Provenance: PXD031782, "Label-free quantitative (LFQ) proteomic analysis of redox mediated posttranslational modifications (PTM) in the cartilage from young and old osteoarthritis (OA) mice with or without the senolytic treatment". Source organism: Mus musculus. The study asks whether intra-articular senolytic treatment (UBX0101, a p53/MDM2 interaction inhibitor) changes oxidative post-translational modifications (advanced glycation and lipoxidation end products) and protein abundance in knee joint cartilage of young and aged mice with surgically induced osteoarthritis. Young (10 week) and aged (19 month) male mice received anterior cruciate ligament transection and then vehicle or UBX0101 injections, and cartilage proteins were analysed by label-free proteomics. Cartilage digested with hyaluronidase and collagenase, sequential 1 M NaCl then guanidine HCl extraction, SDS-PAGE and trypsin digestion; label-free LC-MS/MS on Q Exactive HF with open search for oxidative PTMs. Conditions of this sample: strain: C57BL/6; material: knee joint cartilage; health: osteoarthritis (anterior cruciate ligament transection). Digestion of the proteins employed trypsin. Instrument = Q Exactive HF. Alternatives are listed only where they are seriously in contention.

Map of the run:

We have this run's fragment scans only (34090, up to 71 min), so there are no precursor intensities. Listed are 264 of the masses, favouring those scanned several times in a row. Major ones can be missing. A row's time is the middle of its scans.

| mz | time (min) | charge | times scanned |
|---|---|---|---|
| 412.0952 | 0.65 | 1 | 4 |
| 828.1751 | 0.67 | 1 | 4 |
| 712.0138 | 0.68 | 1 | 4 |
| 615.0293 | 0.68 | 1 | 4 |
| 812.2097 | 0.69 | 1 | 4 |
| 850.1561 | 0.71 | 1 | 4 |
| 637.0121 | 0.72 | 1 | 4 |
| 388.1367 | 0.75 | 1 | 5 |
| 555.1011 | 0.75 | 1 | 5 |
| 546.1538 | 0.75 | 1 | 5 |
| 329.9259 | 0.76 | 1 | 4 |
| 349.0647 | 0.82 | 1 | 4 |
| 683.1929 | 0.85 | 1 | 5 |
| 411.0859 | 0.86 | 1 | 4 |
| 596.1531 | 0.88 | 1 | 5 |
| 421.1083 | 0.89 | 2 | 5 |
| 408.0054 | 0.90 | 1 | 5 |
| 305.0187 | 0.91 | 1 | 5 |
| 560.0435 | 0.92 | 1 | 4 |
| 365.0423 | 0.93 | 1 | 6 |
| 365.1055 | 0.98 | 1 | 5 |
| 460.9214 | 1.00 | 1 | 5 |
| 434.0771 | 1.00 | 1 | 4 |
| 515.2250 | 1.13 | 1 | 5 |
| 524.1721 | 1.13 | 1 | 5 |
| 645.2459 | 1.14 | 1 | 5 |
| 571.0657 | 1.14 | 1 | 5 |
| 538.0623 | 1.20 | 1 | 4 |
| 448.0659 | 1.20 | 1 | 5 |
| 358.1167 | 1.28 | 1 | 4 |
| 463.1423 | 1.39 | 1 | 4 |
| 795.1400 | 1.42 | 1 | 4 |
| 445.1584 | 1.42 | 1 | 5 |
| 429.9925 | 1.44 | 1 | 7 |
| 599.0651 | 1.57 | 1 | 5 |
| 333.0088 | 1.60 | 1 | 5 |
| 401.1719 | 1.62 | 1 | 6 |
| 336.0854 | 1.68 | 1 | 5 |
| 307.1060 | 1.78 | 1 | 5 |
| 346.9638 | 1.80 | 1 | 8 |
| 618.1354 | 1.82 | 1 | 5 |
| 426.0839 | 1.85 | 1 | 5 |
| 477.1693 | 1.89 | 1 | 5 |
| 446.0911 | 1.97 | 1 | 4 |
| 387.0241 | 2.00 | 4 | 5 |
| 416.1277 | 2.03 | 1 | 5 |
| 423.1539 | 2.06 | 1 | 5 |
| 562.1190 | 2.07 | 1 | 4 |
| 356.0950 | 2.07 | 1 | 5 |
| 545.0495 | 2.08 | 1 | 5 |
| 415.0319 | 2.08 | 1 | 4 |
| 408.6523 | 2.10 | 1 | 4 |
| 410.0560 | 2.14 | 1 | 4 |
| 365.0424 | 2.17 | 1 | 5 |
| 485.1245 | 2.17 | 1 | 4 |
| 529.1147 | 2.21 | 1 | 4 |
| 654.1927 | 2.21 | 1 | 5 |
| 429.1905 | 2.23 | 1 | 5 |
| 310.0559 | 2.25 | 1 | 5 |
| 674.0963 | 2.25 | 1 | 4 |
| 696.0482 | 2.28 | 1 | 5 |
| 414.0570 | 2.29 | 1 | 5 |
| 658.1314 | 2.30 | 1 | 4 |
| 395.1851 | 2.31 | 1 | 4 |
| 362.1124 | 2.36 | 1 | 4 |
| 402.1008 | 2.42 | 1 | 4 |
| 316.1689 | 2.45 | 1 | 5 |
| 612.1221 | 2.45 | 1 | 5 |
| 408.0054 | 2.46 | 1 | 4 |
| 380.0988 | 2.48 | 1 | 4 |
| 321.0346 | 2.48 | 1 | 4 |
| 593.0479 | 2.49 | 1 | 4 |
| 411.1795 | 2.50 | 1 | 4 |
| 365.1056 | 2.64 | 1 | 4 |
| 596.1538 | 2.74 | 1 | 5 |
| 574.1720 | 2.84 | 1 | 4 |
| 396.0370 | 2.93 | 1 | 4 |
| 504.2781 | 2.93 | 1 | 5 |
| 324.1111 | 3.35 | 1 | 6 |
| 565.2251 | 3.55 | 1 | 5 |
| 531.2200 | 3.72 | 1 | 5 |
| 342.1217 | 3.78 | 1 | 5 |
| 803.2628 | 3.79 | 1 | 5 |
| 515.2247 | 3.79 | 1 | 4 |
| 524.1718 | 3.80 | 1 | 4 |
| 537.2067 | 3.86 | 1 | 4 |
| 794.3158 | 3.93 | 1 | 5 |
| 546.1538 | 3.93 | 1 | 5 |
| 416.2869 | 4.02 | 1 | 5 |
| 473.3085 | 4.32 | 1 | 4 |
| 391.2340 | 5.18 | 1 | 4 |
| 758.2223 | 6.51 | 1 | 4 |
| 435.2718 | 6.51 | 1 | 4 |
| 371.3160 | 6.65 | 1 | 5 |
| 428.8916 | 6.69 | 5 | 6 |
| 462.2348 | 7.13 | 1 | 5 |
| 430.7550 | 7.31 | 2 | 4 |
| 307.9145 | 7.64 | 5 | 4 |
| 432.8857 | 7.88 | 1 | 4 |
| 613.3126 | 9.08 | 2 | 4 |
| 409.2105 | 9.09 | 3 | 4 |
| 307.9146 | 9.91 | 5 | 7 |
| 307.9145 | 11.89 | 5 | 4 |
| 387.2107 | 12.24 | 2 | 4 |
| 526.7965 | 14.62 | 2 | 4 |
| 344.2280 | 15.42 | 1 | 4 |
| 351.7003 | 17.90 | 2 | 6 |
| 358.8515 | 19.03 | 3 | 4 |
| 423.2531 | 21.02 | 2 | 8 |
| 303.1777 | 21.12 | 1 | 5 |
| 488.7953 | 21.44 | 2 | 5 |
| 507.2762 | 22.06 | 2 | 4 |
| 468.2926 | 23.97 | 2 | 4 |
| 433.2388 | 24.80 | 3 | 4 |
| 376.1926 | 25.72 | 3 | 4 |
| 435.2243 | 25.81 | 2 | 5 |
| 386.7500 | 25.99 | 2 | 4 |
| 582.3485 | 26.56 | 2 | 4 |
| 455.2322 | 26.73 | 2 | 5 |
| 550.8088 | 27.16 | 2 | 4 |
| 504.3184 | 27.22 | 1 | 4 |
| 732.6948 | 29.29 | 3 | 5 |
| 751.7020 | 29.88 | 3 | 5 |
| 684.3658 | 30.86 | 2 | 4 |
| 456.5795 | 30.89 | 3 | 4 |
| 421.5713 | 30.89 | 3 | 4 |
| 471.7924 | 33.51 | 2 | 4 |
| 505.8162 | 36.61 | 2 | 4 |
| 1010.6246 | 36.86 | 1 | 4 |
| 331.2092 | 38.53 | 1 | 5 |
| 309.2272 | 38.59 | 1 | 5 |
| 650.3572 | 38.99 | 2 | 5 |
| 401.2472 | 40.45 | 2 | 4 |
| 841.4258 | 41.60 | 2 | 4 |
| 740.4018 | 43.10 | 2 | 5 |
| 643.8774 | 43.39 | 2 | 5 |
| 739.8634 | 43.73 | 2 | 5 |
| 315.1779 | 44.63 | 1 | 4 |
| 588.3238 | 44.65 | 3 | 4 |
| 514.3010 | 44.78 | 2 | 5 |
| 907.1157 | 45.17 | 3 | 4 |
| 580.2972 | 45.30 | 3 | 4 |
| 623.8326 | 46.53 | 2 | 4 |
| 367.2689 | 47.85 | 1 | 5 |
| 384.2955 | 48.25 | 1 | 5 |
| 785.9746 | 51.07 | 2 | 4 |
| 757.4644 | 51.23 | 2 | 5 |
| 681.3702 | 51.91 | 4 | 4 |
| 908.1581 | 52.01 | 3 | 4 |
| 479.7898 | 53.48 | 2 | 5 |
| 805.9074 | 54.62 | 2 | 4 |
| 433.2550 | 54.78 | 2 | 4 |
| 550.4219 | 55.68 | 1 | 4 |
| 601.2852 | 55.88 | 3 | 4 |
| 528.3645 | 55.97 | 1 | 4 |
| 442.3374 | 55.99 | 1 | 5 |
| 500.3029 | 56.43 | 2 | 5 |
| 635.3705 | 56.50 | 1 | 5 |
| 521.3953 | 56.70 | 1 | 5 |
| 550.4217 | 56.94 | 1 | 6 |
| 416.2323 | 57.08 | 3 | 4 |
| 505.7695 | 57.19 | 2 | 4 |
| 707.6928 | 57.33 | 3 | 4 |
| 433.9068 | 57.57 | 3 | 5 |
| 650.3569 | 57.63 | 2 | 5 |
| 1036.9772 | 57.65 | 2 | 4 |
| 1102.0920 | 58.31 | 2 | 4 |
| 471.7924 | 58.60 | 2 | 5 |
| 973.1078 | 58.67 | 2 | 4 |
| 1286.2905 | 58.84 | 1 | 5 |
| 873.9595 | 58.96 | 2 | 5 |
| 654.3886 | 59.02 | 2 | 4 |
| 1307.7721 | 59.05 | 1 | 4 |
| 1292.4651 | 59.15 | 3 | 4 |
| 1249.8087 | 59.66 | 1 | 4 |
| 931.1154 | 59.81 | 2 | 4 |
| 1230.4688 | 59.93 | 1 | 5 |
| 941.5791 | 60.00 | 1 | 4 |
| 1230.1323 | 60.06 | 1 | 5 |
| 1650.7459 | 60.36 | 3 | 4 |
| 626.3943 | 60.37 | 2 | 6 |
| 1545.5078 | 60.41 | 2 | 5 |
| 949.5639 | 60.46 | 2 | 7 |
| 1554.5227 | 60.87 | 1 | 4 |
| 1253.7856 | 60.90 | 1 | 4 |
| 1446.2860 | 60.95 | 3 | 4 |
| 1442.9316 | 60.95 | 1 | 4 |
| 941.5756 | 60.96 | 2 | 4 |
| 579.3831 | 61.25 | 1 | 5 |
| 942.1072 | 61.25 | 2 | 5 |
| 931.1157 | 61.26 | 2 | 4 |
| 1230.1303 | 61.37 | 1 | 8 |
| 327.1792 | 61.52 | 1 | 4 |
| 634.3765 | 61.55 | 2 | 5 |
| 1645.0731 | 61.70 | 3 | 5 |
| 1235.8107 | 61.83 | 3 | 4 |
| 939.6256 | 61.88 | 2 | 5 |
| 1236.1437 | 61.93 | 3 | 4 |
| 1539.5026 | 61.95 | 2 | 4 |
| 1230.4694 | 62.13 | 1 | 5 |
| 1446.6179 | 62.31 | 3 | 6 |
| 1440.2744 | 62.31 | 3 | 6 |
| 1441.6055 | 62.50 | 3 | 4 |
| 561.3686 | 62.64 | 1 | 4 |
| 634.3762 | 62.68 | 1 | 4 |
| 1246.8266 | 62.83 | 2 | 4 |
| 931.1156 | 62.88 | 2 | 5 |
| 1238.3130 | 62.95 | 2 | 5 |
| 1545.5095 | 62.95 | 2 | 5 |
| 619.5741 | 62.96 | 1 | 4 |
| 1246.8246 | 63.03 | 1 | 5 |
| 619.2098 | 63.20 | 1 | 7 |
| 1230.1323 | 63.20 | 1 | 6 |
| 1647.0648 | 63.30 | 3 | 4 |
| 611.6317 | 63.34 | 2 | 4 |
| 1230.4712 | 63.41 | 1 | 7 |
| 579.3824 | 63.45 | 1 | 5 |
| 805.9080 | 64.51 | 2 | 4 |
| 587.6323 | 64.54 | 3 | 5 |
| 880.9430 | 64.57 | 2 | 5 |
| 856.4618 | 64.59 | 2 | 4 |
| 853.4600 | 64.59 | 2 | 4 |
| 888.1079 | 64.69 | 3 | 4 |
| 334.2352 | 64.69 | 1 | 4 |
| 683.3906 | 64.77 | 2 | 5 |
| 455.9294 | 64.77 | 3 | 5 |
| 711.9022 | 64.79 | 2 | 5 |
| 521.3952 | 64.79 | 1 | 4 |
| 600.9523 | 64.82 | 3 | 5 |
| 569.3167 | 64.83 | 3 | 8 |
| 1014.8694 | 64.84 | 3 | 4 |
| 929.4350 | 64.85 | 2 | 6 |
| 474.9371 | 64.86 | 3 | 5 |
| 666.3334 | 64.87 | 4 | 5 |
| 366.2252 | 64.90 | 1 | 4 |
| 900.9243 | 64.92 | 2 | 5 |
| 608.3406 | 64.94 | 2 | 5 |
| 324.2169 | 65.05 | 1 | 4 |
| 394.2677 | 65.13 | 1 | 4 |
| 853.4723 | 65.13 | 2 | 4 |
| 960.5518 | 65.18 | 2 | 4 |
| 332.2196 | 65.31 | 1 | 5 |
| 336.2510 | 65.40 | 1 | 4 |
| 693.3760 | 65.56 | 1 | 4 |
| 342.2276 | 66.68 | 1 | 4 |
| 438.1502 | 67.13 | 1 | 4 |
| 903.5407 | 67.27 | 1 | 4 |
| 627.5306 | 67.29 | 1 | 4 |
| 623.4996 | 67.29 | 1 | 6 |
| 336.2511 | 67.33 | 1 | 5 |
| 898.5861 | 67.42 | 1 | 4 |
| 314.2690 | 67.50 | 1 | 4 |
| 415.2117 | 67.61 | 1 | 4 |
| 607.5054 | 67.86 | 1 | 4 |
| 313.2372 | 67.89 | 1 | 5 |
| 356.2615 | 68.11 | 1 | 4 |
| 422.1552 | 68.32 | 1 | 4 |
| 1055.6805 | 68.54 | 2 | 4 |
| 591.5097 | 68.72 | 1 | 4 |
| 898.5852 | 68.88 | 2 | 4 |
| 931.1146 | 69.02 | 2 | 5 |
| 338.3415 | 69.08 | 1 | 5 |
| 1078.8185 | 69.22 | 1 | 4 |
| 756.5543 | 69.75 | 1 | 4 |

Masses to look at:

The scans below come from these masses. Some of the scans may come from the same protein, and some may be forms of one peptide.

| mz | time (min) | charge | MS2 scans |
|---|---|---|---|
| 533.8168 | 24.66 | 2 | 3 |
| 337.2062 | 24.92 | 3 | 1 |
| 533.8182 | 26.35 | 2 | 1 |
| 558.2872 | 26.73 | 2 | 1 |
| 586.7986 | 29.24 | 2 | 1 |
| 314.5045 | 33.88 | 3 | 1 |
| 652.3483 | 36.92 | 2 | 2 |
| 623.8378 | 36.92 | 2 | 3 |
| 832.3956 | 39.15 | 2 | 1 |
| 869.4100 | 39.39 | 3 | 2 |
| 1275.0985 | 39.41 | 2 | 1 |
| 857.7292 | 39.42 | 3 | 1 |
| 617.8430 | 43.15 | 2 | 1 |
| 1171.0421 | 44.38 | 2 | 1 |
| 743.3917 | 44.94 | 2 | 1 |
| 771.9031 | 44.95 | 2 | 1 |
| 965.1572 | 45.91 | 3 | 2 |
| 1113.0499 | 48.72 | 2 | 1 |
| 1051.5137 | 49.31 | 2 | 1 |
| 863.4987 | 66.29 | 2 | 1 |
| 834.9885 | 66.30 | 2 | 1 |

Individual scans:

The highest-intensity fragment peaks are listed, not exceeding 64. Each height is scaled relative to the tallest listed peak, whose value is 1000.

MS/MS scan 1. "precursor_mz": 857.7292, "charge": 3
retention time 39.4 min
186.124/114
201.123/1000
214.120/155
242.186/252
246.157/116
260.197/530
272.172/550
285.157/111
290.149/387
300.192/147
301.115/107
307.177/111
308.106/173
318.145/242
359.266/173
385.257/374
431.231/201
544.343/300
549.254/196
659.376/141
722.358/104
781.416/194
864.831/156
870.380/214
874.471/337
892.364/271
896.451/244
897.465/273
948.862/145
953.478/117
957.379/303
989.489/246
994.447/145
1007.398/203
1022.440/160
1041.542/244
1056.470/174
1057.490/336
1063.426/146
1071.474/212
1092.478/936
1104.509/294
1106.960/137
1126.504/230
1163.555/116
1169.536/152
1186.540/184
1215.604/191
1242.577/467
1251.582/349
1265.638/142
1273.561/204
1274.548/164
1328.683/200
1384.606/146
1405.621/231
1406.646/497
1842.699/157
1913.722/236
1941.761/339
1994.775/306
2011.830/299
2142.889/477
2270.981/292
Call: SIVNNGHSFNVEFDDSQDNAVLK, carrying a sodium ion in place of a proton (+21.982 Da) at an undetermined site
Probability correct: 0.90
Protein: Carbonic anhydrase 2 (Ca2, P00920)
Matched peaks: b2 (201.123); y2 (260.197); y22++ (1242.577); y11 (1251.582); y8 (874.471); y5 (544.343); y10 (1104.509); y2-H2O (242.186); y9 (989.489); y3 (359.266); b3 (300.192); y12-H2O (1384.606); y6 (659.376); b20++ (1106.960); NAV internal (285.157); DNA internal (301.115); b7 (722.358)

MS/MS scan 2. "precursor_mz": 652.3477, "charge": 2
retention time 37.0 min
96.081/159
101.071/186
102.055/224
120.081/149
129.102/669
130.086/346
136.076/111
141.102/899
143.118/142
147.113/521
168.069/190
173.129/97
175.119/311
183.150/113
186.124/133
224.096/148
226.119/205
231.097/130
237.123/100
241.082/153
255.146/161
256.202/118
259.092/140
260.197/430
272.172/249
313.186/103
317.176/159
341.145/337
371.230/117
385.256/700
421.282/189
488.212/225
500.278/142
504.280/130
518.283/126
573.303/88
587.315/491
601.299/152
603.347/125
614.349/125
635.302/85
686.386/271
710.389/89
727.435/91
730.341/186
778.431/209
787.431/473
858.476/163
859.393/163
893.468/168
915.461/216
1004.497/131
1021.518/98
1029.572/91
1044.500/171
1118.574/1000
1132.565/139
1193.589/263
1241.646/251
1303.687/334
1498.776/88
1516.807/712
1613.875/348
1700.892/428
Call: (cam)-KPQDFLEELK
Probability correct: 0.85
Next best: K(cam)PQDFLEELK (confidence 0.05)
The doubt is over which residue is modified.
Protein: Thrombospondin-4 (Thbs4, Q9Z1T2)
Matched peaks, taking the likeliest candidate: y9 (1118.574); y1-H2O (129.102); y1 (147.113); y2 (260.197); y1-NH3 (130.086); PQD internal (341.145); p (1303.687); PQDF internal (488.212); imm. E (102.055); b7 (915.461); y6 (778.431); PQDFLE internal (730.341); imm. Q (101.071); b8 (1044.500); y7 (893.468); PQDFL internal (601.299); imm. F (120.081); b1 (186.124); y8-NH3 (1004.497); y4 (518.283); y3-H2O (371.230); y8 (1021.518)

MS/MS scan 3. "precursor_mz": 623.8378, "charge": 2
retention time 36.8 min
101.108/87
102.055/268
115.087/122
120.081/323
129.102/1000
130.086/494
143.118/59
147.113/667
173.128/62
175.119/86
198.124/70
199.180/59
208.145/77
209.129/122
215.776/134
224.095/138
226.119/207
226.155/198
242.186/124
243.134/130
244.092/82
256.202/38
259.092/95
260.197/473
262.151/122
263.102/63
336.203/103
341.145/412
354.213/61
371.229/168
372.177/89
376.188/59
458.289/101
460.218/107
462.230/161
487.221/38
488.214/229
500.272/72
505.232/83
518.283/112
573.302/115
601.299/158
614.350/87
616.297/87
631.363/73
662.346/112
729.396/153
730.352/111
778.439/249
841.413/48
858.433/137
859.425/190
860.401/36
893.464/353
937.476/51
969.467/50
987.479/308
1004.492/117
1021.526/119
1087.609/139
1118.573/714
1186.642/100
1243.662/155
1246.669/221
Relative to scan 2, this peptide measures about 57.02 Da lighter. The peaks in common include scan 2's y1, y2, y4, y6, y7, y8 and y9. Moved by the same mass: scan 2's b7 to 858.433, b8 to 987.479.
Call: KPQDFLEELK
Probability correct: 0.99
Protein: Thrombospondin-4 (Thbs4, Q9Z1T2)
Matched peaks: y1-H2O (129.102); y9 (1118.573); y1 (147.113); y1-NH3 (130.086); y2 (260.197); PQD internal (341.145); y7 (893.464); imm. F (120.081); b8 (987.479); imm. E (102.055); y6 (778.439); PQDF internal (488.214); p (1246.669); PQ internal (226.119); b2 (226.155); y3-H2O (371.229); PQDFL internal (601.299); b6 (729.396); b7 (858.433); LE internal (243.134); y2-H2O (242.186); b2-NH3 (209.129); y8 (1021.526); y8-NH3 (1004.492); y4 (518.283); b3-H2O (336.203); EE internal (259.092); LEE internal (372.177); y5-NH3 (614.350); a1 (101.108); DFLE internal (505.232); QD internal (244.092); b2-H2O (208.145); y5 (631.363); y4-H2O (500.272); PQ-CO internal (198.124); DF internal (263.102); b3 (354.213); DFL internal (376.188); b8-H2O (969.467); b7-NH3 (841.413)

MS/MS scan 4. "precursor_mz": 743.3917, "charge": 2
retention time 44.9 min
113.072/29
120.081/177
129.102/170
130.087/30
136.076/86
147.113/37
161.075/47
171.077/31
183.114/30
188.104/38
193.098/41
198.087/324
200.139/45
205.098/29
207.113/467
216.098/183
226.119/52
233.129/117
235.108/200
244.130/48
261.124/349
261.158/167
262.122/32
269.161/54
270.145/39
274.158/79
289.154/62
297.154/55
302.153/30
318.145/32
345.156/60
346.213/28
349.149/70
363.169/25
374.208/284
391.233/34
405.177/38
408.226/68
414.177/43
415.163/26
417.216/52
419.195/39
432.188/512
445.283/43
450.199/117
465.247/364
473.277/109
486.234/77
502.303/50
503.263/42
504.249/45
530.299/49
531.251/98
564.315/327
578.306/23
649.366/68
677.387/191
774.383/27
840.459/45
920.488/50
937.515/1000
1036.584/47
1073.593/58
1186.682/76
Call: SFNTVPYIVGFNK
Probability correct: 0.99
Protein: Carboxylesterase 1C (Ces1c, P23953)
Matched peaks: y8 (937.515); b4-H2O (432.188); a2 (207.113); y4 (465.247); PY internal (261.124); y5 (564.315); NT-H2O internal (198.087); PYI internal (374.208); b2 (235.108); NT internal (216.098); imm. F (120.081); y1-H2O (129.102); y2 (261.158); b4 (450.199); PY-CO internal (233.129); VPYI internal (473.277); imm. Y (136.076); b3 (349.149); y3 (408.226); FNT-H2O internal (345.156); y8-NH3 (920.488); PYIVG internal (530.299); y2-NH3 (244.130); y9 (1036.584); y7 (840.459); NT-CO internal (188.104); y1 (147.113); y1-NH3 (130.087); GF internal (205.098); FNT internal (363.169)

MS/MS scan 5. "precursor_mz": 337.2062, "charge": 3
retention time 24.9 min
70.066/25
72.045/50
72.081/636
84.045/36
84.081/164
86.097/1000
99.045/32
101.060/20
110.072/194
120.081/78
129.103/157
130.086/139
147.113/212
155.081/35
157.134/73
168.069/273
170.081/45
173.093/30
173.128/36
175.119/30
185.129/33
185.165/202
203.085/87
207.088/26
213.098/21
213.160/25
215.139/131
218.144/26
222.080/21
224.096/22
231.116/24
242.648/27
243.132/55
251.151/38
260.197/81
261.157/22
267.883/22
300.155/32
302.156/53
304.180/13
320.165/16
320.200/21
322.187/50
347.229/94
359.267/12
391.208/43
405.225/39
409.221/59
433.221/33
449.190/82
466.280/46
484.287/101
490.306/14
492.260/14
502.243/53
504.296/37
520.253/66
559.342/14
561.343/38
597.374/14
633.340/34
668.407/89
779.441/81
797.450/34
Call: VLEALHSIK
Probability correct: 0.99
Protein: Carbonic anhydrase 2 (Ca2, P00920)
Matched peaks: imm. L/I (86.097); imm. V (72.081); y1 (147.113); a2 (185.165); imm. H (110.072); imm. K-NH3 (84.081); y1-H2O (129.103); y1-NH3 (130.086); LE-CO internal (215.139); y4 (484.287); y3 (347.229); y6 (668.407); y7-H2O (779.441); y2 (260.197); AL-CO internal (157.134); ALHS internal (409.221); LE internal (243.132); ALH internal (322.187); y4-H2O (466.280); LH internal (251.151); imm. E-H2O (84.045); y7 (797.450); AL internal (185.129); y4++ (242.648); b2 (213.160); y5 (597.374)

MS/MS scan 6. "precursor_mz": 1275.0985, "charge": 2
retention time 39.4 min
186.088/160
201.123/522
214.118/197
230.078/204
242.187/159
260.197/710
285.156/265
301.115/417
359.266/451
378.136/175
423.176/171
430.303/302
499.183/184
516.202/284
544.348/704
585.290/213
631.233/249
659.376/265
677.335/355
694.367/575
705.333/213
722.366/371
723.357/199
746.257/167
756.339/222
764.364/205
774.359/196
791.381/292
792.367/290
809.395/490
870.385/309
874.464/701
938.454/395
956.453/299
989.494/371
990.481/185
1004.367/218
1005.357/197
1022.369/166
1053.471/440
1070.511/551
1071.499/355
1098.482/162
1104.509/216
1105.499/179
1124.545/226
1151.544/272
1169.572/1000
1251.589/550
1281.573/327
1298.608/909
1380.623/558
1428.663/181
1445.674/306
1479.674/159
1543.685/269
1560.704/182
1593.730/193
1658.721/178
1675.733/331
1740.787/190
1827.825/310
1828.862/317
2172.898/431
Against scan 1, the neutral mass is about 21.98 Da lighter. Shared peaks include scan 1's y2, y3, y5, y6, y8, y9, y10 and y11.
Call: SIVNNGHSFNVEFDDSQDNAVLK
Probability correct: 0.99
Protein: Carbonic anhydrase 2 (Ca2, P00920)
Matched peaks: b11 (1169.572); b12 (1298.608); y2 (260.197); y5 (544.348); y8 (874.464); a7 (694.367); y12 (1380.623); b10 (1070.511); y11 (1251.589); b2 (201.123); b8 (809.395); y3 (359.266); b10-NH3 (1053.471); b20-H2O (2172.898); DNA internal (301.115); b9-H2O (938.454); b7 (722.366); y9 (989.494); b15 (1675.733); b12-NH3 (1281.573); y16 (1827.825); b13 (1445.674); y4 (430.303); b9 (956.453); b8-H2O (791.381); b8-NH3 (792.367); b11-H2O (1151.544); b14-NH3 (1543.685); y6 (659.376); NAV internal (285.156); y10 (1104.509); b6 (585.290); b7-NH3 (705.333); DN internal (230.078); b13++ (723.357); VN internal (214.118); y14 (1593.730); y15 (1740.787); b14 (1560.704); b13-NH3 (1428.663); b15-NH3 (1658.721); NNGH internal (423.176); NA internal (186.088); y13 (1479.674); y2-H2O (242.187)

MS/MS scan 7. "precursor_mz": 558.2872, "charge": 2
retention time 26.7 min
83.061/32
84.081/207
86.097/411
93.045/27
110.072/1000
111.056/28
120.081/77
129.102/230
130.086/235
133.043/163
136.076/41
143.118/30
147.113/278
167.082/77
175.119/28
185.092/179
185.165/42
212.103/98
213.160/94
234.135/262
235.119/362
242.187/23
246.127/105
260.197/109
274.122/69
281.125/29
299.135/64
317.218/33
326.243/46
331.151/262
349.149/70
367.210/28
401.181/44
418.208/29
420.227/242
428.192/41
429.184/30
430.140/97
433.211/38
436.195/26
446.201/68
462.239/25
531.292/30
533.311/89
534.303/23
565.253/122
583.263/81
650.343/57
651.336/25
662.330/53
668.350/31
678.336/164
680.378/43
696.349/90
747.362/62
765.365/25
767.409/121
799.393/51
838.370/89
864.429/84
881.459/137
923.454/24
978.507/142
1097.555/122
Call: HPNSFIC(cam)LK
Probability correct: 0.99
Protein: Mimecan (Ogn, Q62000)
Matched peaks: imm. H (110.072); imm. L/I (86.097); b2 (235.119); y1 (147.113); b3-H2O (331.151); y3 (420.227); y1-NH3 (130.086); y1-H2O (129.102); imm. K-NH3 (84.081); b6-H2O (678.336); imm. C(cam) (133.043); y8 (978.507); y7 (881.459); b5-H2O (565.253); y6 (767.409); y2 (260.197); IC(cam)-CO internal (246.127); PN internal (212.103); b6 (696.349); b7-H2O (838.370); y4 (533.311); y7-NH3 (864.429); b5 (583.263); imm. F (120.081); NSF internal (349.149); IC(cam) internal (274.122); PNSF internal (446.201); PNS internal (299.135); y5 (680.378); a6 (668.350); PNS-H2O internal (281.125); b4 (436.195); y2-H2O (242.187)

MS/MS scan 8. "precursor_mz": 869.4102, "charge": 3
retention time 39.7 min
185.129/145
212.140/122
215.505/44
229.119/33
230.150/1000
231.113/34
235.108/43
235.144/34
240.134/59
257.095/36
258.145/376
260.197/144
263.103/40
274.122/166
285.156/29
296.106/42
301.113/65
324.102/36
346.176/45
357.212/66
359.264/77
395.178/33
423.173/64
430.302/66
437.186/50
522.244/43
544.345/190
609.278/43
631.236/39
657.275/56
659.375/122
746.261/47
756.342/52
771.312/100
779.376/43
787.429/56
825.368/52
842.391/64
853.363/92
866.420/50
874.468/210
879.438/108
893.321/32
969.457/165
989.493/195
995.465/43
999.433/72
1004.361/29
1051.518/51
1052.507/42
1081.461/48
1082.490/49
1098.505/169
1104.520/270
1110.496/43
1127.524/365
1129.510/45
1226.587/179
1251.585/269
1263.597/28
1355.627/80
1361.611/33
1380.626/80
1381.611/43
Against scan 6, the neutral mass is about 57.03 Da heavier. The peaks in common include scan 6's y4, y5, y6, y8, y9, y10, y11 and y12. Shifted by that mass: that scan's b2 to 258.145, b7 to 779.376, b8 to 866.420, b10 to 1127.524, b11 to 1226.587.
Call: (cam)-SIVNNGHSFNVEFDDSQDNAVLK
Probability correct: 0.75
Protein: Carbonic anhydrase 2 (Ca2, P00920), if the peptide is right
Matched peaks: a2 (230.150); b2 (258.145); b10 (1127.524); y10 (1104.520); y11 (1251.585); y8 (874.468); y9 (989.493); y5 (544.345); b11 (1226.587); y2 (260.197); y6 (659.375); y12 (1380.626); b12 (1355.627); y3 (359.264); b3 (357.212); y4 (430.302); DNA internal (301.113); NNGH internal (423.173); b2-H2O (240.134); y7 (787.429); b8 (866.420); b10-NH3 (1110.496); b7 (779.376); b9-H2O (995.465); SF internal (235.108); FD internal (263.103); VE internal (229.119); NAV internal (285.156)

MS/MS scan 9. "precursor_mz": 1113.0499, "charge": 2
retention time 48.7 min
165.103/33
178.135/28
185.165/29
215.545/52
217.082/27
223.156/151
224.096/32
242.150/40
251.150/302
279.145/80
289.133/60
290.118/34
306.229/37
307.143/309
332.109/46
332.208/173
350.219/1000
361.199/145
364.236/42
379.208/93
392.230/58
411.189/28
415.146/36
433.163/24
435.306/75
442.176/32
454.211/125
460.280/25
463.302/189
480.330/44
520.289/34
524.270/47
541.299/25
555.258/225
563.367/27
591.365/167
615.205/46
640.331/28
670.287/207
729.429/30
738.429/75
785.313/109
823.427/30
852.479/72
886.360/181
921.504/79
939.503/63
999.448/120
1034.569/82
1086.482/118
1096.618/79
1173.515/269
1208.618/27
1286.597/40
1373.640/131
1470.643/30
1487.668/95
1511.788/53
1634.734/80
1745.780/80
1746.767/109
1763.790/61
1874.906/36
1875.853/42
Call: VIHLQFNSISSLTDDTFC(cam)K
Probability correct: 0.99
Protein: Mimecan (Ogn, Q62000)
Matched peaks: b3 (350.219); y2 (307.143); IH internal (251.150); y10 (1173.515); y4 (555.258); y5 (670.287); b4 (463.302); y7 (886.360); b3-H2O (332.208); b5 (591.365); IH-CO internal (223.156); y12 (1373.640); y3 (454.211); y8 (999.448); y9 (1086.482); y6 (785.313); y13 (1487.668); HLQ internal (379.208); b9-H2O (1034.569); y14 (1634.734); y15-NH3 (1745.780); b8-H2O (921.504); b6 (738.429); a4 (435.306); b7 (852.479); b8 (939.503); y2-H2O (289.133); TDD internal (332.109); IHL internal (364.236); LQ internal (242.150); y11 (1286.597); y2-NH3 (290.118); y13-NH3 (1470.643); a2 (185.165); TD internal (217.082); a5 (563.367)

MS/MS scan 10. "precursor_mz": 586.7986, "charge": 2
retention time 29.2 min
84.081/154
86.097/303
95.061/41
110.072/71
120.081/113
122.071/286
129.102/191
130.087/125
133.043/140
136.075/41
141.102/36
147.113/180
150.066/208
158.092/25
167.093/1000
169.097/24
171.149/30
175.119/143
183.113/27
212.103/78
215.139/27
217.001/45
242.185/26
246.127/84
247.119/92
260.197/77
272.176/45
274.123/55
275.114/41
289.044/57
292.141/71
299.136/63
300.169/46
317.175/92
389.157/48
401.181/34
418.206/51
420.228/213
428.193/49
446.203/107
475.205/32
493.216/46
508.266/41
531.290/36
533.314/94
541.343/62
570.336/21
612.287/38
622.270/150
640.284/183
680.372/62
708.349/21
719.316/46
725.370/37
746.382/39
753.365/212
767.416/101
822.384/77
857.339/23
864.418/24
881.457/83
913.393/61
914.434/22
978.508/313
Compared with scan 7, this peptide measures about 57.02 Da heavier. Recurring here: scan 7's y1, y2, y3, y4, y6, y7 and y8. Moved by the same mass: scan 7's b2 to 292.141, b4 to 493.216, b5 to 640.284, b6 to 753.365.
Call: (cam)-HPNSFIC(cam)LK
Probability correct: 0.75
Next best: H(cam)PNSFIC(cam)LK (confidence 0.15)
The doubt is over which residue is modified.
Protein: Mimecan (Ogn, Q62000)
Matched peaks, taking the likeliest candidate: a1 (167.093); y8 (978.508); imm. L/I (86.097); y3 (420.228); b6 (753.365); y1-H2O (129.102); b5 (640.284); y1 (147.113); imm. K-NH3 (84.081); b5-H2O (622.270); imm. C(cam) (133.043); y1-NH3 (130.087); imm. F (120.081); PNSF internal (446.203); y6 (767.416); y4 (533.314); IC(cam)-CO internal (246.127); y7 (881.457); PN internal (212.103); y2 (260.197); b2 (292.141); imm. H (110.072); PNS internal (299.136); b7 (913.393); IC(cam) internal (274.123); b3-NH3 (389.157); b4 (493.216); PNSFIC(cam) internal (719.316); a5 (612.287); a6 (725.370); b4-H2O (475.205); y2-H2O (242.185)

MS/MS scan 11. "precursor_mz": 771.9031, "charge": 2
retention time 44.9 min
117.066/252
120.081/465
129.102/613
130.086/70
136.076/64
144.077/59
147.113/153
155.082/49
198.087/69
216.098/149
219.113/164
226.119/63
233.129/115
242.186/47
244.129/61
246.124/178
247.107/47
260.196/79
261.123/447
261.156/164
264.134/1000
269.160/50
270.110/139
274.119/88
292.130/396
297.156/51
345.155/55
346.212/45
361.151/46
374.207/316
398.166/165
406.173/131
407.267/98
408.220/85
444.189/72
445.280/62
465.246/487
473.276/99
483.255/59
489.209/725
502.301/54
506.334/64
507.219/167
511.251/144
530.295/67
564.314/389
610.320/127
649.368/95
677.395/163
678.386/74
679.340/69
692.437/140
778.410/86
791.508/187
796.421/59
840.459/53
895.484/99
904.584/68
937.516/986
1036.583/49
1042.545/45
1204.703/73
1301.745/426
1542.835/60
Compared with scan 4, the neutral mass is about 57.02 Da heavier. Recurring here: scan 4's y1, y2, y3, y4, y5, y7, y8 and y9. Shifted by that mass: that scan's b2 to 292.130, b3 to 406.173, b4 to 507.219.
Call: (cam)-SFNTVPYIVGFNK
Probability correct: 0.75
Protein: Carboxylesterase 1C (Ces1c, P23953), if the peptide is right
Matched peaks: a2 (264.134); y8 (937.516); b4-H2O (489.209); y1-H2O (129.102); y4 (465.246); imm. F (120.081); PY internal (261.123); b2 (292.130); y5 (564.314); PYI internal (374.207); a1 (117.066); b4 (507.219); y2 (261.156); y6 (677.395); y1 (147.113); NT internal (216.098); b3 (406.173); PY-CO internal (233.129); VPYI internal (473.276); b2-H2O (274.119); y3 (408.220); y1-NH3 (130.086); NT-H2O internal (198.087); PYIVG internal (530.295); imm. Y (136.076); y2-NH3 (244.129); y7 (840.459); y9 (1036.583)

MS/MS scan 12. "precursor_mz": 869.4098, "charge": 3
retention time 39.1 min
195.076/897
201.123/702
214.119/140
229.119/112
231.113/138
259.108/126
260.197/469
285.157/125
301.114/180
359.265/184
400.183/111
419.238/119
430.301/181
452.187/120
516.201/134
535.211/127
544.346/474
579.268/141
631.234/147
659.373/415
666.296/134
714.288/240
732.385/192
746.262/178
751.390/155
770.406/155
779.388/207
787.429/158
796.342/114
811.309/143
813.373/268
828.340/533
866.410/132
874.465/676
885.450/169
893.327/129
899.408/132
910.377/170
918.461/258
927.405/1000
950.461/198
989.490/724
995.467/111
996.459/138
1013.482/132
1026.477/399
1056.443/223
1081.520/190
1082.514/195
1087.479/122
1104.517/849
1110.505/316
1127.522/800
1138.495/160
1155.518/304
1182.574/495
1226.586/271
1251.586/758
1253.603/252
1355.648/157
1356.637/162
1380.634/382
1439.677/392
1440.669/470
Compared with scan 6, the neutral mass is about 57.03 Da heavier. Shared peaks include scan 6's y4, y5, y6, y8, y9, y10, y11 and y12. Moved by the same mass: that scan's b7 to 779.388, b8 to 866.410, b9 to 1013.482, b10 to 1127.522, b11 to 1226.586.
Call: SIVNNGH(cam)SFNVEFDDSQDNAVLK
Probability correct: 0.70
Protein: Carbonic anhydrase 2 (Ca2, P00920), if the peptide is right
Matched peaks: y10 (1104.517); b10 (1127.522); y11 (1251.586); y9 (989.490); b2 (201.123); y8 (874.465); y5 (544.346); y2 (260.197); y6 (659.373); y12 (1380.634); b10-NH3 (1110.505); b11 (1226.586); b7 (779.388); y3 (359.265); y4 (430.301); DNA internal (301.114); y7 (787.429); b12 (1355.648); y7-NH3 (770.406); a7 (751.390); VN internal (214.119); b9-NH3 (996.459); b8 (866.410); b9 (1013.482); NAV internal (285.157); VE internal (229.119); DNAV internal (400.183); b9-H2O (995.467)

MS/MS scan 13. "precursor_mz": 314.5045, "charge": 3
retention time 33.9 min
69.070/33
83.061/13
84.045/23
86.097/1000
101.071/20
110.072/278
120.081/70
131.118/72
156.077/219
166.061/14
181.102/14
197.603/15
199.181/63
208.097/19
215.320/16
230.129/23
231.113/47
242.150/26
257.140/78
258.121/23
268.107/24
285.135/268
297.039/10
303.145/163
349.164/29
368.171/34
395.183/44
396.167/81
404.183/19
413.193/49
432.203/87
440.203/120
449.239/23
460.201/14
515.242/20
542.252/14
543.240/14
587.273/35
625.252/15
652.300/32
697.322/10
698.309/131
Call: LIQFHFH
Probability correct: 0.98
Protein: Carbonic anhydrase 2 (Ca2, P00920)
Matched peaks: imm. L/I (86.097); imm. H (110.072); y2-H2O (285.135); y1 (156.077); y2 (303.145); y5-NH3 (698.309); y3 (440.203); FHF internal (432.203); imm. F (120.081); a2 (199.181); QFH internal (413.193); y4 (587.273); IQ internal (242.150); imm. Q-NH3 (84.045); imm. Q (101.071)

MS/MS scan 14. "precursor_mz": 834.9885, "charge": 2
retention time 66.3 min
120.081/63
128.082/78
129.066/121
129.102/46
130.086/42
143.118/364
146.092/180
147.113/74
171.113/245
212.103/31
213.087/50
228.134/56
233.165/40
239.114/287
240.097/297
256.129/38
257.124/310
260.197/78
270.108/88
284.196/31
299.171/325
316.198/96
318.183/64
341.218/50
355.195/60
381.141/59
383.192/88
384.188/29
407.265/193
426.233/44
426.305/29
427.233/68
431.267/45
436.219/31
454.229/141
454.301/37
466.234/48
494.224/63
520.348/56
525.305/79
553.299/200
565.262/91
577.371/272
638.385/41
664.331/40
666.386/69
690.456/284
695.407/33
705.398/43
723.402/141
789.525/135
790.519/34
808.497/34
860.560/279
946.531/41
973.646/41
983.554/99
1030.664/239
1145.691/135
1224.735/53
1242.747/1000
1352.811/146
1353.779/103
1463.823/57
Call: AVQQPDGLAVLGIFLK
Probability correct: 0.99
Protein: Carbonic anhydrase 2 (Ca2, P00920)
Matched peaks: y12 (1242.747); a2 (143.118); b3 (299.171); QQ internal (257.124); y6 (690.456); y8 (860.560); y5 (577.371); b2 (171.113); y10 (1030.664); PDGLAV internal (553.299); y3 (407.265); PDGLA internal (454.229); y7 (789.525); y11 (1145.691); y13-NH3 (1353.779); PDG internal (270.108); PDGL internal (383.192); y2 (260.197); y1 (147.113); b4 (427.233); GIF internal (318.183); imm. F (120.081); y4 (520.348); VQ internal (228.134); y12-H2O (1224.735); PD internal (213.087); GLAV internal (341.218); y1-H2O (129.102); LGIF internal (431.267); y1-NH3 (130.086); y9 (973.646); LAV internal (284.196)

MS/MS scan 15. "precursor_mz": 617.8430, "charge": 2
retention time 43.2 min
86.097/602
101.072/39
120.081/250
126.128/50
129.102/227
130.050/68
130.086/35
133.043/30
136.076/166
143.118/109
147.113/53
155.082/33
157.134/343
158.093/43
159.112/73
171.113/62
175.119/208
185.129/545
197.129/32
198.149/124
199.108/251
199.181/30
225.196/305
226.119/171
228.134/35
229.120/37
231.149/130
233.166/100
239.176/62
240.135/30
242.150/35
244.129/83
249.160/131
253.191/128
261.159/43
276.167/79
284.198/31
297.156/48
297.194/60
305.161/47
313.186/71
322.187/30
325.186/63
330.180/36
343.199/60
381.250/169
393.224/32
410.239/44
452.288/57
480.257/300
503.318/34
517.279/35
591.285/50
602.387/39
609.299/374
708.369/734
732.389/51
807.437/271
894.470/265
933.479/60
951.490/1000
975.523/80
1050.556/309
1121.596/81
Call: LAVGSVVESAFR
Probability correct: 0.99
Protein: Podocan (Podn, Q7TQ62)
Matched peaks: y9 (951.490); y6 (708.369); imm. L/I (86.097); b2 (185.129); y5 (609.299); a2 (157.134); y10 (1050.556); y4 (480.257); y7 (807.437); y8 (894.470); imm. F (120.081); y1 (175.119); VGS-H2O internal (226.119); AV-CO internal (143.118); VGS internal (244.129); y11 (1121.596); AV internal (171.113); VGSV internal (343.199); y9-H2O (933.479); y5-H2O (591.285); y2-NH3 (305.161); b5-H2O (410.239); y1-NH3 (158.093); VE internal (229.120); AVG internal (228.134); y3 (393.224); b3 (284.198); y2 (322.187)

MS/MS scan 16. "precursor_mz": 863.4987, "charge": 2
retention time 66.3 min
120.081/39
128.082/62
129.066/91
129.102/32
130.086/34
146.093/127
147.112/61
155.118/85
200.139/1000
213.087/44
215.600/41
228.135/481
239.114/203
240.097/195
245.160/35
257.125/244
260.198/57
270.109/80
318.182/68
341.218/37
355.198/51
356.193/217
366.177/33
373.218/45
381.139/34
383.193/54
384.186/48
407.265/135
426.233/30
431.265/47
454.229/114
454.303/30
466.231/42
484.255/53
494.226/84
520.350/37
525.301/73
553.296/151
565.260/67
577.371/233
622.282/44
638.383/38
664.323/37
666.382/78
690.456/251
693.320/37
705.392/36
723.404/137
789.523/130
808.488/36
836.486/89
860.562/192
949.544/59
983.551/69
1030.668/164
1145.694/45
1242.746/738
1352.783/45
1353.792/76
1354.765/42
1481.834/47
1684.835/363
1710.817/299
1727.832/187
Against scan 14, this peptide measures about 57.02 Da heavier. Shared peaks include scan 14's y4, y5, y6, y7, y8, y10, y11 and y12. Moved by the same mass: scan 14's b2 to 228.135, b3 to 356.193, b4 to 484.255.
Call: (cam)-AVQQPDGLAVLGIFLK
Probability correct: 0.90
Protein: Carbonic anhydrase 2 (Ca2, P00920)
Matched peaks: a2 (200.139); y12 (1242.746); b2 (228.135); y6 (690.456); QQ internal (257.125); y5 (577.371); b3 (356.193); y8 (860.562); y10 (1030.668); PDGLAV internal (553.296); y3 (407.265); y7 (789.523); PDGLA internal (454.229); b1 (129.066); PDG internal (270.109); y13-NH3 (1353.792); GIF internal (318.182); y1 (147.112); y2 (260.198); PDGL internal (383.193); b4 (484.255); y14-NH3 (1481.834); LGIF internal (431.265); y13-H2O (1352.783); y11 (1145.694); PD internal (213.087); imm. F (120.081); y4 (520.350); GLAV internal (341.218); y1-NH3 (130.086); y1-H2O (129.102)

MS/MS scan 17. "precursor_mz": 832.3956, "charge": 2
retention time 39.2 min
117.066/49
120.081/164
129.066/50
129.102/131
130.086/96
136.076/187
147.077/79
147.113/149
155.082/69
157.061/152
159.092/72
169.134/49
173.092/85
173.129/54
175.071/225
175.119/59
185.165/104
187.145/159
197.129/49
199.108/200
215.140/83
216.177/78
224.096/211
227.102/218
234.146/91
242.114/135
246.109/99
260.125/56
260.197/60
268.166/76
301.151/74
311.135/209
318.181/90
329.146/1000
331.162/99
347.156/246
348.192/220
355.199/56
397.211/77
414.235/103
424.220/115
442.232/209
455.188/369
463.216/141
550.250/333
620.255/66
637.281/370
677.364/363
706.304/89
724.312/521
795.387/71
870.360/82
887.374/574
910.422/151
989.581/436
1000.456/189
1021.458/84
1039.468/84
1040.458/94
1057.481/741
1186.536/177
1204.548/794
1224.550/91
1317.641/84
Call: SSATIFGLYSSSDNSK
Probability correct: 0.99
Protein: Thrombospondin-4 (Thbs4, Q9Z1T2)
Matched peaks: b4-H2O (329.146); y11 (1204.548); y10 (1057.481); y8 (887.374); y7 (724.312); y6 (637.281); y5 (550.250); b4 (347.156); b2 (175.071); y3 (348.192); b5-H2O (442.232); y9 (1000.456); imm. Y (136.076); y11-H2O (1186.536); imm. F (120.081); TI-CO internal (187.145); b2-H2O (157.061); y1 (147.113); y4 (463.216); SAT-H2O internal (242.114); y1-H2O (129.102); y3-NH3 (331.162); b3 (246.109); y1-NH3 (130.086); y10-NH3 (1040.458); y2 (234.146); IFG internal (318.181); y7-H2O (706.304); AT internal (173.092); y10-H2O (1039.468); y12 (1317.641); TI internal (215.140); a2 (147.077); AT-H2O internal (155.082); y6-NH3 (620.255); SAT internal (260.125); TI-H2O internal (197.129)

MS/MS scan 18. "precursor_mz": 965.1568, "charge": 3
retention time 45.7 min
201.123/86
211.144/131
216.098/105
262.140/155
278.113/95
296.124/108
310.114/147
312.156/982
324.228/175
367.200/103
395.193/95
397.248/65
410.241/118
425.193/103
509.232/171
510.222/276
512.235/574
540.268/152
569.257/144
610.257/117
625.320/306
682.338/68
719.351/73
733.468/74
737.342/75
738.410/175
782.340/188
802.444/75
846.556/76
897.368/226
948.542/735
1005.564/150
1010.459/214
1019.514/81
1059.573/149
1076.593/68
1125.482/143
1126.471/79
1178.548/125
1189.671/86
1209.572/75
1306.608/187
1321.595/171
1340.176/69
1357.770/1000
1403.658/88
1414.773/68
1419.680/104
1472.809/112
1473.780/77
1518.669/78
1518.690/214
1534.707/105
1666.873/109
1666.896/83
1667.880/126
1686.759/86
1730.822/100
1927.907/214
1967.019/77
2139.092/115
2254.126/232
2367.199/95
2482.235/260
Call: QSPVDIDTATAQH(cam)DPALQPLLISYDK
Probability correct: 0.90
Protein: Carbonic anhydrase 2 (Ca2, P00920)
Matched peaks: y12 (1357.770); PVD internal (312.156); y8 (948.542); y4 (512.235); y5 (625.320); b5-NH3 (510.222); y22 (2482.235); y20 (2254.126); b18-H2O (1927.907); b14-H2O (1518.690); y6 (738.410); PLL internal (324.228); b5-H2O (509.232); y2 (262.140); PVDID internal (540.268); y9-NH3 (1059.573); H(cam)D internal (310.114); PL internal (211.144); y14 isotope (1667.880); PALQ internal (410.241); y19 (2139.092); y13 (1472.809); y14 (1666.873); b3-NH3 (296.124); b2 (216.098); y21 (2367.199); b4-NH3 (395.193); b13-H2O (1403.658); IS internal (201.123); b16-H2O (1686.759); y10 (1189.671); y18++ (1019.514); y17 (1967.019); b7-H2O (737.342); b12-H2O (1209.572); y9 (1076.593)

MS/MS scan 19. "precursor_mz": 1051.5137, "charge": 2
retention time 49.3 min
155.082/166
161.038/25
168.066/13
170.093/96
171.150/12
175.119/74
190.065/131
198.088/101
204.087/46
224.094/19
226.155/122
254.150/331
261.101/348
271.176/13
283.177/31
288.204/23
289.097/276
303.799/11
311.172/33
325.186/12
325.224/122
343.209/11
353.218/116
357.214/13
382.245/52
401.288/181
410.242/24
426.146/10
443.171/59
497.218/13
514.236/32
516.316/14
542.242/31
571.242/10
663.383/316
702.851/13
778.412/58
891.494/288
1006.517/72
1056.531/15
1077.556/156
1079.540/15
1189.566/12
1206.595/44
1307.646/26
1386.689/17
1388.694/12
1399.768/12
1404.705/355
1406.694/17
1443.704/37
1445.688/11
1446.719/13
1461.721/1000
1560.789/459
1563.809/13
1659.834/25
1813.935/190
Call: (cam)-C(cam)APGVVGPTEADIDFDIIR
Probability correct: 0.55
Protein: Filamin-A (Flna, Q8BTM8), if the peptide is right
Matched peaks: y13 (1461.721); y14 (1560.789); y12 (1404.705); a2 (261.101); PGV internal (254.150); y5 (663.383); y7 (891.494); b2 (289.097); y17 (1813.935); y3 (401.288); PG internal (155.082); y9 (1077.556); a1 (190.065); PGVV internal (353.218); y1 (175.119); y8 (1006.517); b4 (443.171); y6 (778.412); y10 (1206.595); y13-H2O (1443.704); b5 (542.242); y11 (1307.646); PGVVG internal (410.242); y2 (288.204); y12-H2O (1386.689); y4 (516.316); y2-NH3 (271.176); y12++ (702.851); y10-NH3 (1189.566); APGV internal (325.186)

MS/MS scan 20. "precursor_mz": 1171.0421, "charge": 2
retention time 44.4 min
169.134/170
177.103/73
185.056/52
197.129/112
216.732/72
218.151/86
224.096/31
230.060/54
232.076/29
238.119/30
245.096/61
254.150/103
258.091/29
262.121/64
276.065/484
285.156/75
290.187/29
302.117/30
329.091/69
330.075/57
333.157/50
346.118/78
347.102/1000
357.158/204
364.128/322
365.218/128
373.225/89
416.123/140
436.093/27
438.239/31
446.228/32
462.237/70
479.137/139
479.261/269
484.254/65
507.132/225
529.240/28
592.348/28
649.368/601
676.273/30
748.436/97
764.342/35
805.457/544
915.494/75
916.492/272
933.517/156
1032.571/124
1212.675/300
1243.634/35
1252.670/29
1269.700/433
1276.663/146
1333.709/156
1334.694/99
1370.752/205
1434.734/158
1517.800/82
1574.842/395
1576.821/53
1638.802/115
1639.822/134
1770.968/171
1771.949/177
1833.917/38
Call: C(cam)DAC(cam)PVGFTGPM(ox)VQGVGINFAK
Probability correct: 0.99
Protein: Thrombospondin-4 (Thbs4, Q9Z1T2)
Matched peaks: b3 (347.102); y6 (649.368); y8 (805.457); b2 (276.065); y13-CH4SO (1269.700); y16-CH4SO (1574.842); y12-CH4SO (1212.675); y9-NH3 (916.492); y4 (479.261); b4 (507.132); C(cam)PV internal (357.158); PV-CO internal (169.134); y14 (1434.734); y9 (933.517); y12 (1276.663); a4 (479.137); y3 (365.218); PV internal (197.129); PVG internal (254.150); y7 (748.436); y2 (218.151); VQG internal (285.156); y4-NH3 (462.237); b3-H2O (329.091); NF internal (262.121); PM(ox) internal (245.096); NFA internal (333.157); GPM(ox) internal (302.117); C(cam)P internal (258.091); AC(cam) internal (232.076); y5 (592.348)

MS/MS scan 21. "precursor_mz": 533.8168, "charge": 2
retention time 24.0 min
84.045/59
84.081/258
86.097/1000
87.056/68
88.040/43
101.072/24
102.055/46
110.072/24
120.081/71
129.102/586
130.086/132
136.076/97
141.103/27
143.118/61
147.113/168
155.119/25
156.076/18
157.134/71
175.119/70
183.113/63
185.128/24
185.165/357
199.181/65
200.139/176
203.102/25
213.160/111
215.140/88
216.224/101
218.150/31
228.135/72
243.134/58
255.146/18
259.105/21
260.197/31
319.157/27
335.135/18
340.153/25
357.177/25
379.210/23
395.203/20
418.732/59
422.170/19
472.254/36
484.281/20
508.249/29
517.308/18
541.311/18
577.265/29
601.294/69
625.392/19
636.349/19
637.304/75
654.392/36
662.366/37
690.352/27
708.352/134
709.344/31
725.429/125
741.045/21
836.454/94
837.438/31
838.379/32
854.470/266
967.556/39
Relative to scan 5, this peptide measures about 57.02 Da heavier. The peaks in common include scan 5's b2, y1 and y2. Shifted by that mass: that scan's y4 to 541.311, y5 to 654.392, y6 to 725.429, y7 to 854.470.
Call: VLEALH(cam)SIK
Probability correct: 0.75
Protein: Carbonic anhydrase 2 (Ca2, P00920), if the peptide is right
Matched peaks: imm. L/I (86.097); y1-H2O (129.102); a2 (185.165); y7 (854.470); imm. K-NH3 (84.081); y1 (147.113); y1-NH3 (130.086); y6 (725.429); b2 (213.160); y7-H2O (836.454); LE-CO internal (215.140); AL-CO internal (157.134); imm. E-H2O (84.045); y7-H2O++ (418.732); LE internal (243.134); imm. E (102.055); y8 (967.556); y5 (654.392); y2 (260.197); y7-NH3 (837.438); EALH(cam) internal (508.249); AL internal (185.128); imm. H (110.072); ALH(cam) internal (379.210); y8++ (484.281); LH(cam)S internal (395.203); y4 (541.311)

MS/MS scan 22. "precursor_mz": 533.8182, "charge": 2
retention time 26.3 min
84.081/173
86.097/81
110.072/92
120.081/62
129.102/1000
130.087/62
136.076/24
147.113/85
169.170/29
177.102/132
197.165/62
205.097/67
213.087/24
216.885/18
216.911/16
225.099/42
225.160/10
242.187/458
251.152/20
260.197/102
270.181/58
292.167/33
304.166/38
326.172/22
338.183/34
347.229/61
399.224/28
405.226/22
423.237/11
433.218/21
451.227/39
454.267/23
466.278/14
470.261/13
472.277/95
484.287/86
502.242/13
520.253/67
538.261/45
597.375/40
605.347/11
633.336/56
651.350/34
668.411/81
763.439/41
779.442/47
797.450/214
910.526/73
Relative to scan 5, this peptide measures about 57.03 Da heavier. Shared peaks include that scan's y1, y2, y3, y4, y5, y6 and y7. Moved by the same mass: that scan's b2 to 270.181.
Call: (cam)-VLEALHSIK
Probability correct: 0.75
Protein: Carbonic anhydrase 2 (Ca2, P00920), if the peptide is right
Matched peaks: a1 (129.102); a2 (242.187); y7 (797.450); imm. K-NH3 (84.081); y2 (260.197); imm. H (110.072); y4 (484.287); y1 (147.113); imm. L/I (86.097); y6 (668.411); y1-NH3 (130.087); y3 (347.229); b2 (270.181); y7-H2O (779.442); HS internal (225.099); y5 (597.375); EALH internal (451.227); LHS internal (338.183); b3 (399.224); LH internal (251.152); y4-H2O (466.278); b4 (470.261)

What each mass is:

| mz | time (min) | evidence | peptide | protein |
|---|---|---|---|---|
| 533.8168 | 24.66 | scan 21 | VLEALH(cam)SIK (uncertain) | Ca2, if the peptide is right |
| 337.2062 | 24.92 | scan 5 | VLEALHSIK | Ca2 |
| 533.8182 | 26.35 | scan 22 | (cam)-VLEALHSIK (uncertain) | Ca2, if the peptide is right |
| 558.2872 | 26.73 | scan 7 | HPNSFIC(cam)LK | Ogn |
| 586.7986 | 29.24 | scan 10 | (cam)-HPNSFIC(cam)LK (site uncertain) | Ogn |
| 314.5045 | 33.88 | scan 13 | LIQFHFH | Ca2 |
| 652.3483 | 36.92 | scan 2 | (cam)-KPQDFLEELK (site uncertain) | Thbs4 |
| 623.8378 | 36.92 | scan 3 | KPQDFLEELK | Thbs4 |
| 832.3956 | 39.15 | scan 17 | SSATIFGLYSSSDNSK | Thbs4 |
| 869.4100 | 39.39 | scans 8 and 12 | (cam)-SIVNNGHSFNVEFDDSQDNAVLK (uncertain) | Ca2, if the peptide is right |
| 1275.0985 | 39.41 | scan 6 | SIVNNGHSFNVEFDDSQDNAVLK | Ca2 |
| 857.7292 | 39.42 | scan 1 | SIVNNGHSFNVEFDDSQDNAVLK and a sodium ion in place of a proton (+21.982 Da), position not fixed by the fragments | Ca2 |
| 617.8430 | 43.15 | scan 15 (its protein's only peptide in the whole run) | LAVGSVVESAFR | Podn (rests on one peptide) |
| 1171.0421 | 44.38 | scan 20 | C(cam)DAC(cam)PVGFTGPM(ox)VQGVGINFAK | Thbs4 |
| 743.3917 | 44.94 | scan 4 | SFNTVPYIVGFNK | Ces1c |
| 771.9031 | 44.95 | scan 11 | (cam)-SFNTVPYIVGFNK (uncertain) | Ces1c, if the peptide is right |
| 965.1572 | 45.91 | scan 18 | QSPVDIDTATAQH(cam)DPALQPLLISYDK | Ca2 |
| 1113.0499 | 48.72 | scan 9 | VIHLQFNSISSLTDDTFC(cam)K | Ogn |
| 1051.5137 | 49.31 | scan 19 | (cam)-C(cam)APGVVGPTEADIDFDIIR (uncertain) | Flna, if the peptide is right |
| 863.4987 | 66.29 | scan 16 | (cam)-AVQQPDGLAVLGIFLK | Ca2 |
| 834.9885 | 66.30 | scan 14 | AVQQPDGLAVLGIFLK | Ca2 |

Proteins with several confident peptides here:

- Scans 1, 5, 6, 13, 14, 16 and 18: 5 peptides of Carbonic anhydrase 2 (Ca2, P00920). These scans cover residues 28-53, 58-80, 90-96, 133-148 and 159-167 of its 260 residues. Scans 8, 12, 21 and 22 may belong here too.
- Scans 2, 3, 17 and 20: 3 peptides of Thrombospondin-4 (Thbs4, Q9Z1T2). These scans cover residues 72-87, 180-189 and 352-373 of its 963 residues.
- Scans 7, 9 and 10: 2 peptides of Mimecan (Ogn, Q62000). These scans cover residues 238-256 and 282-290 of its 298 residues.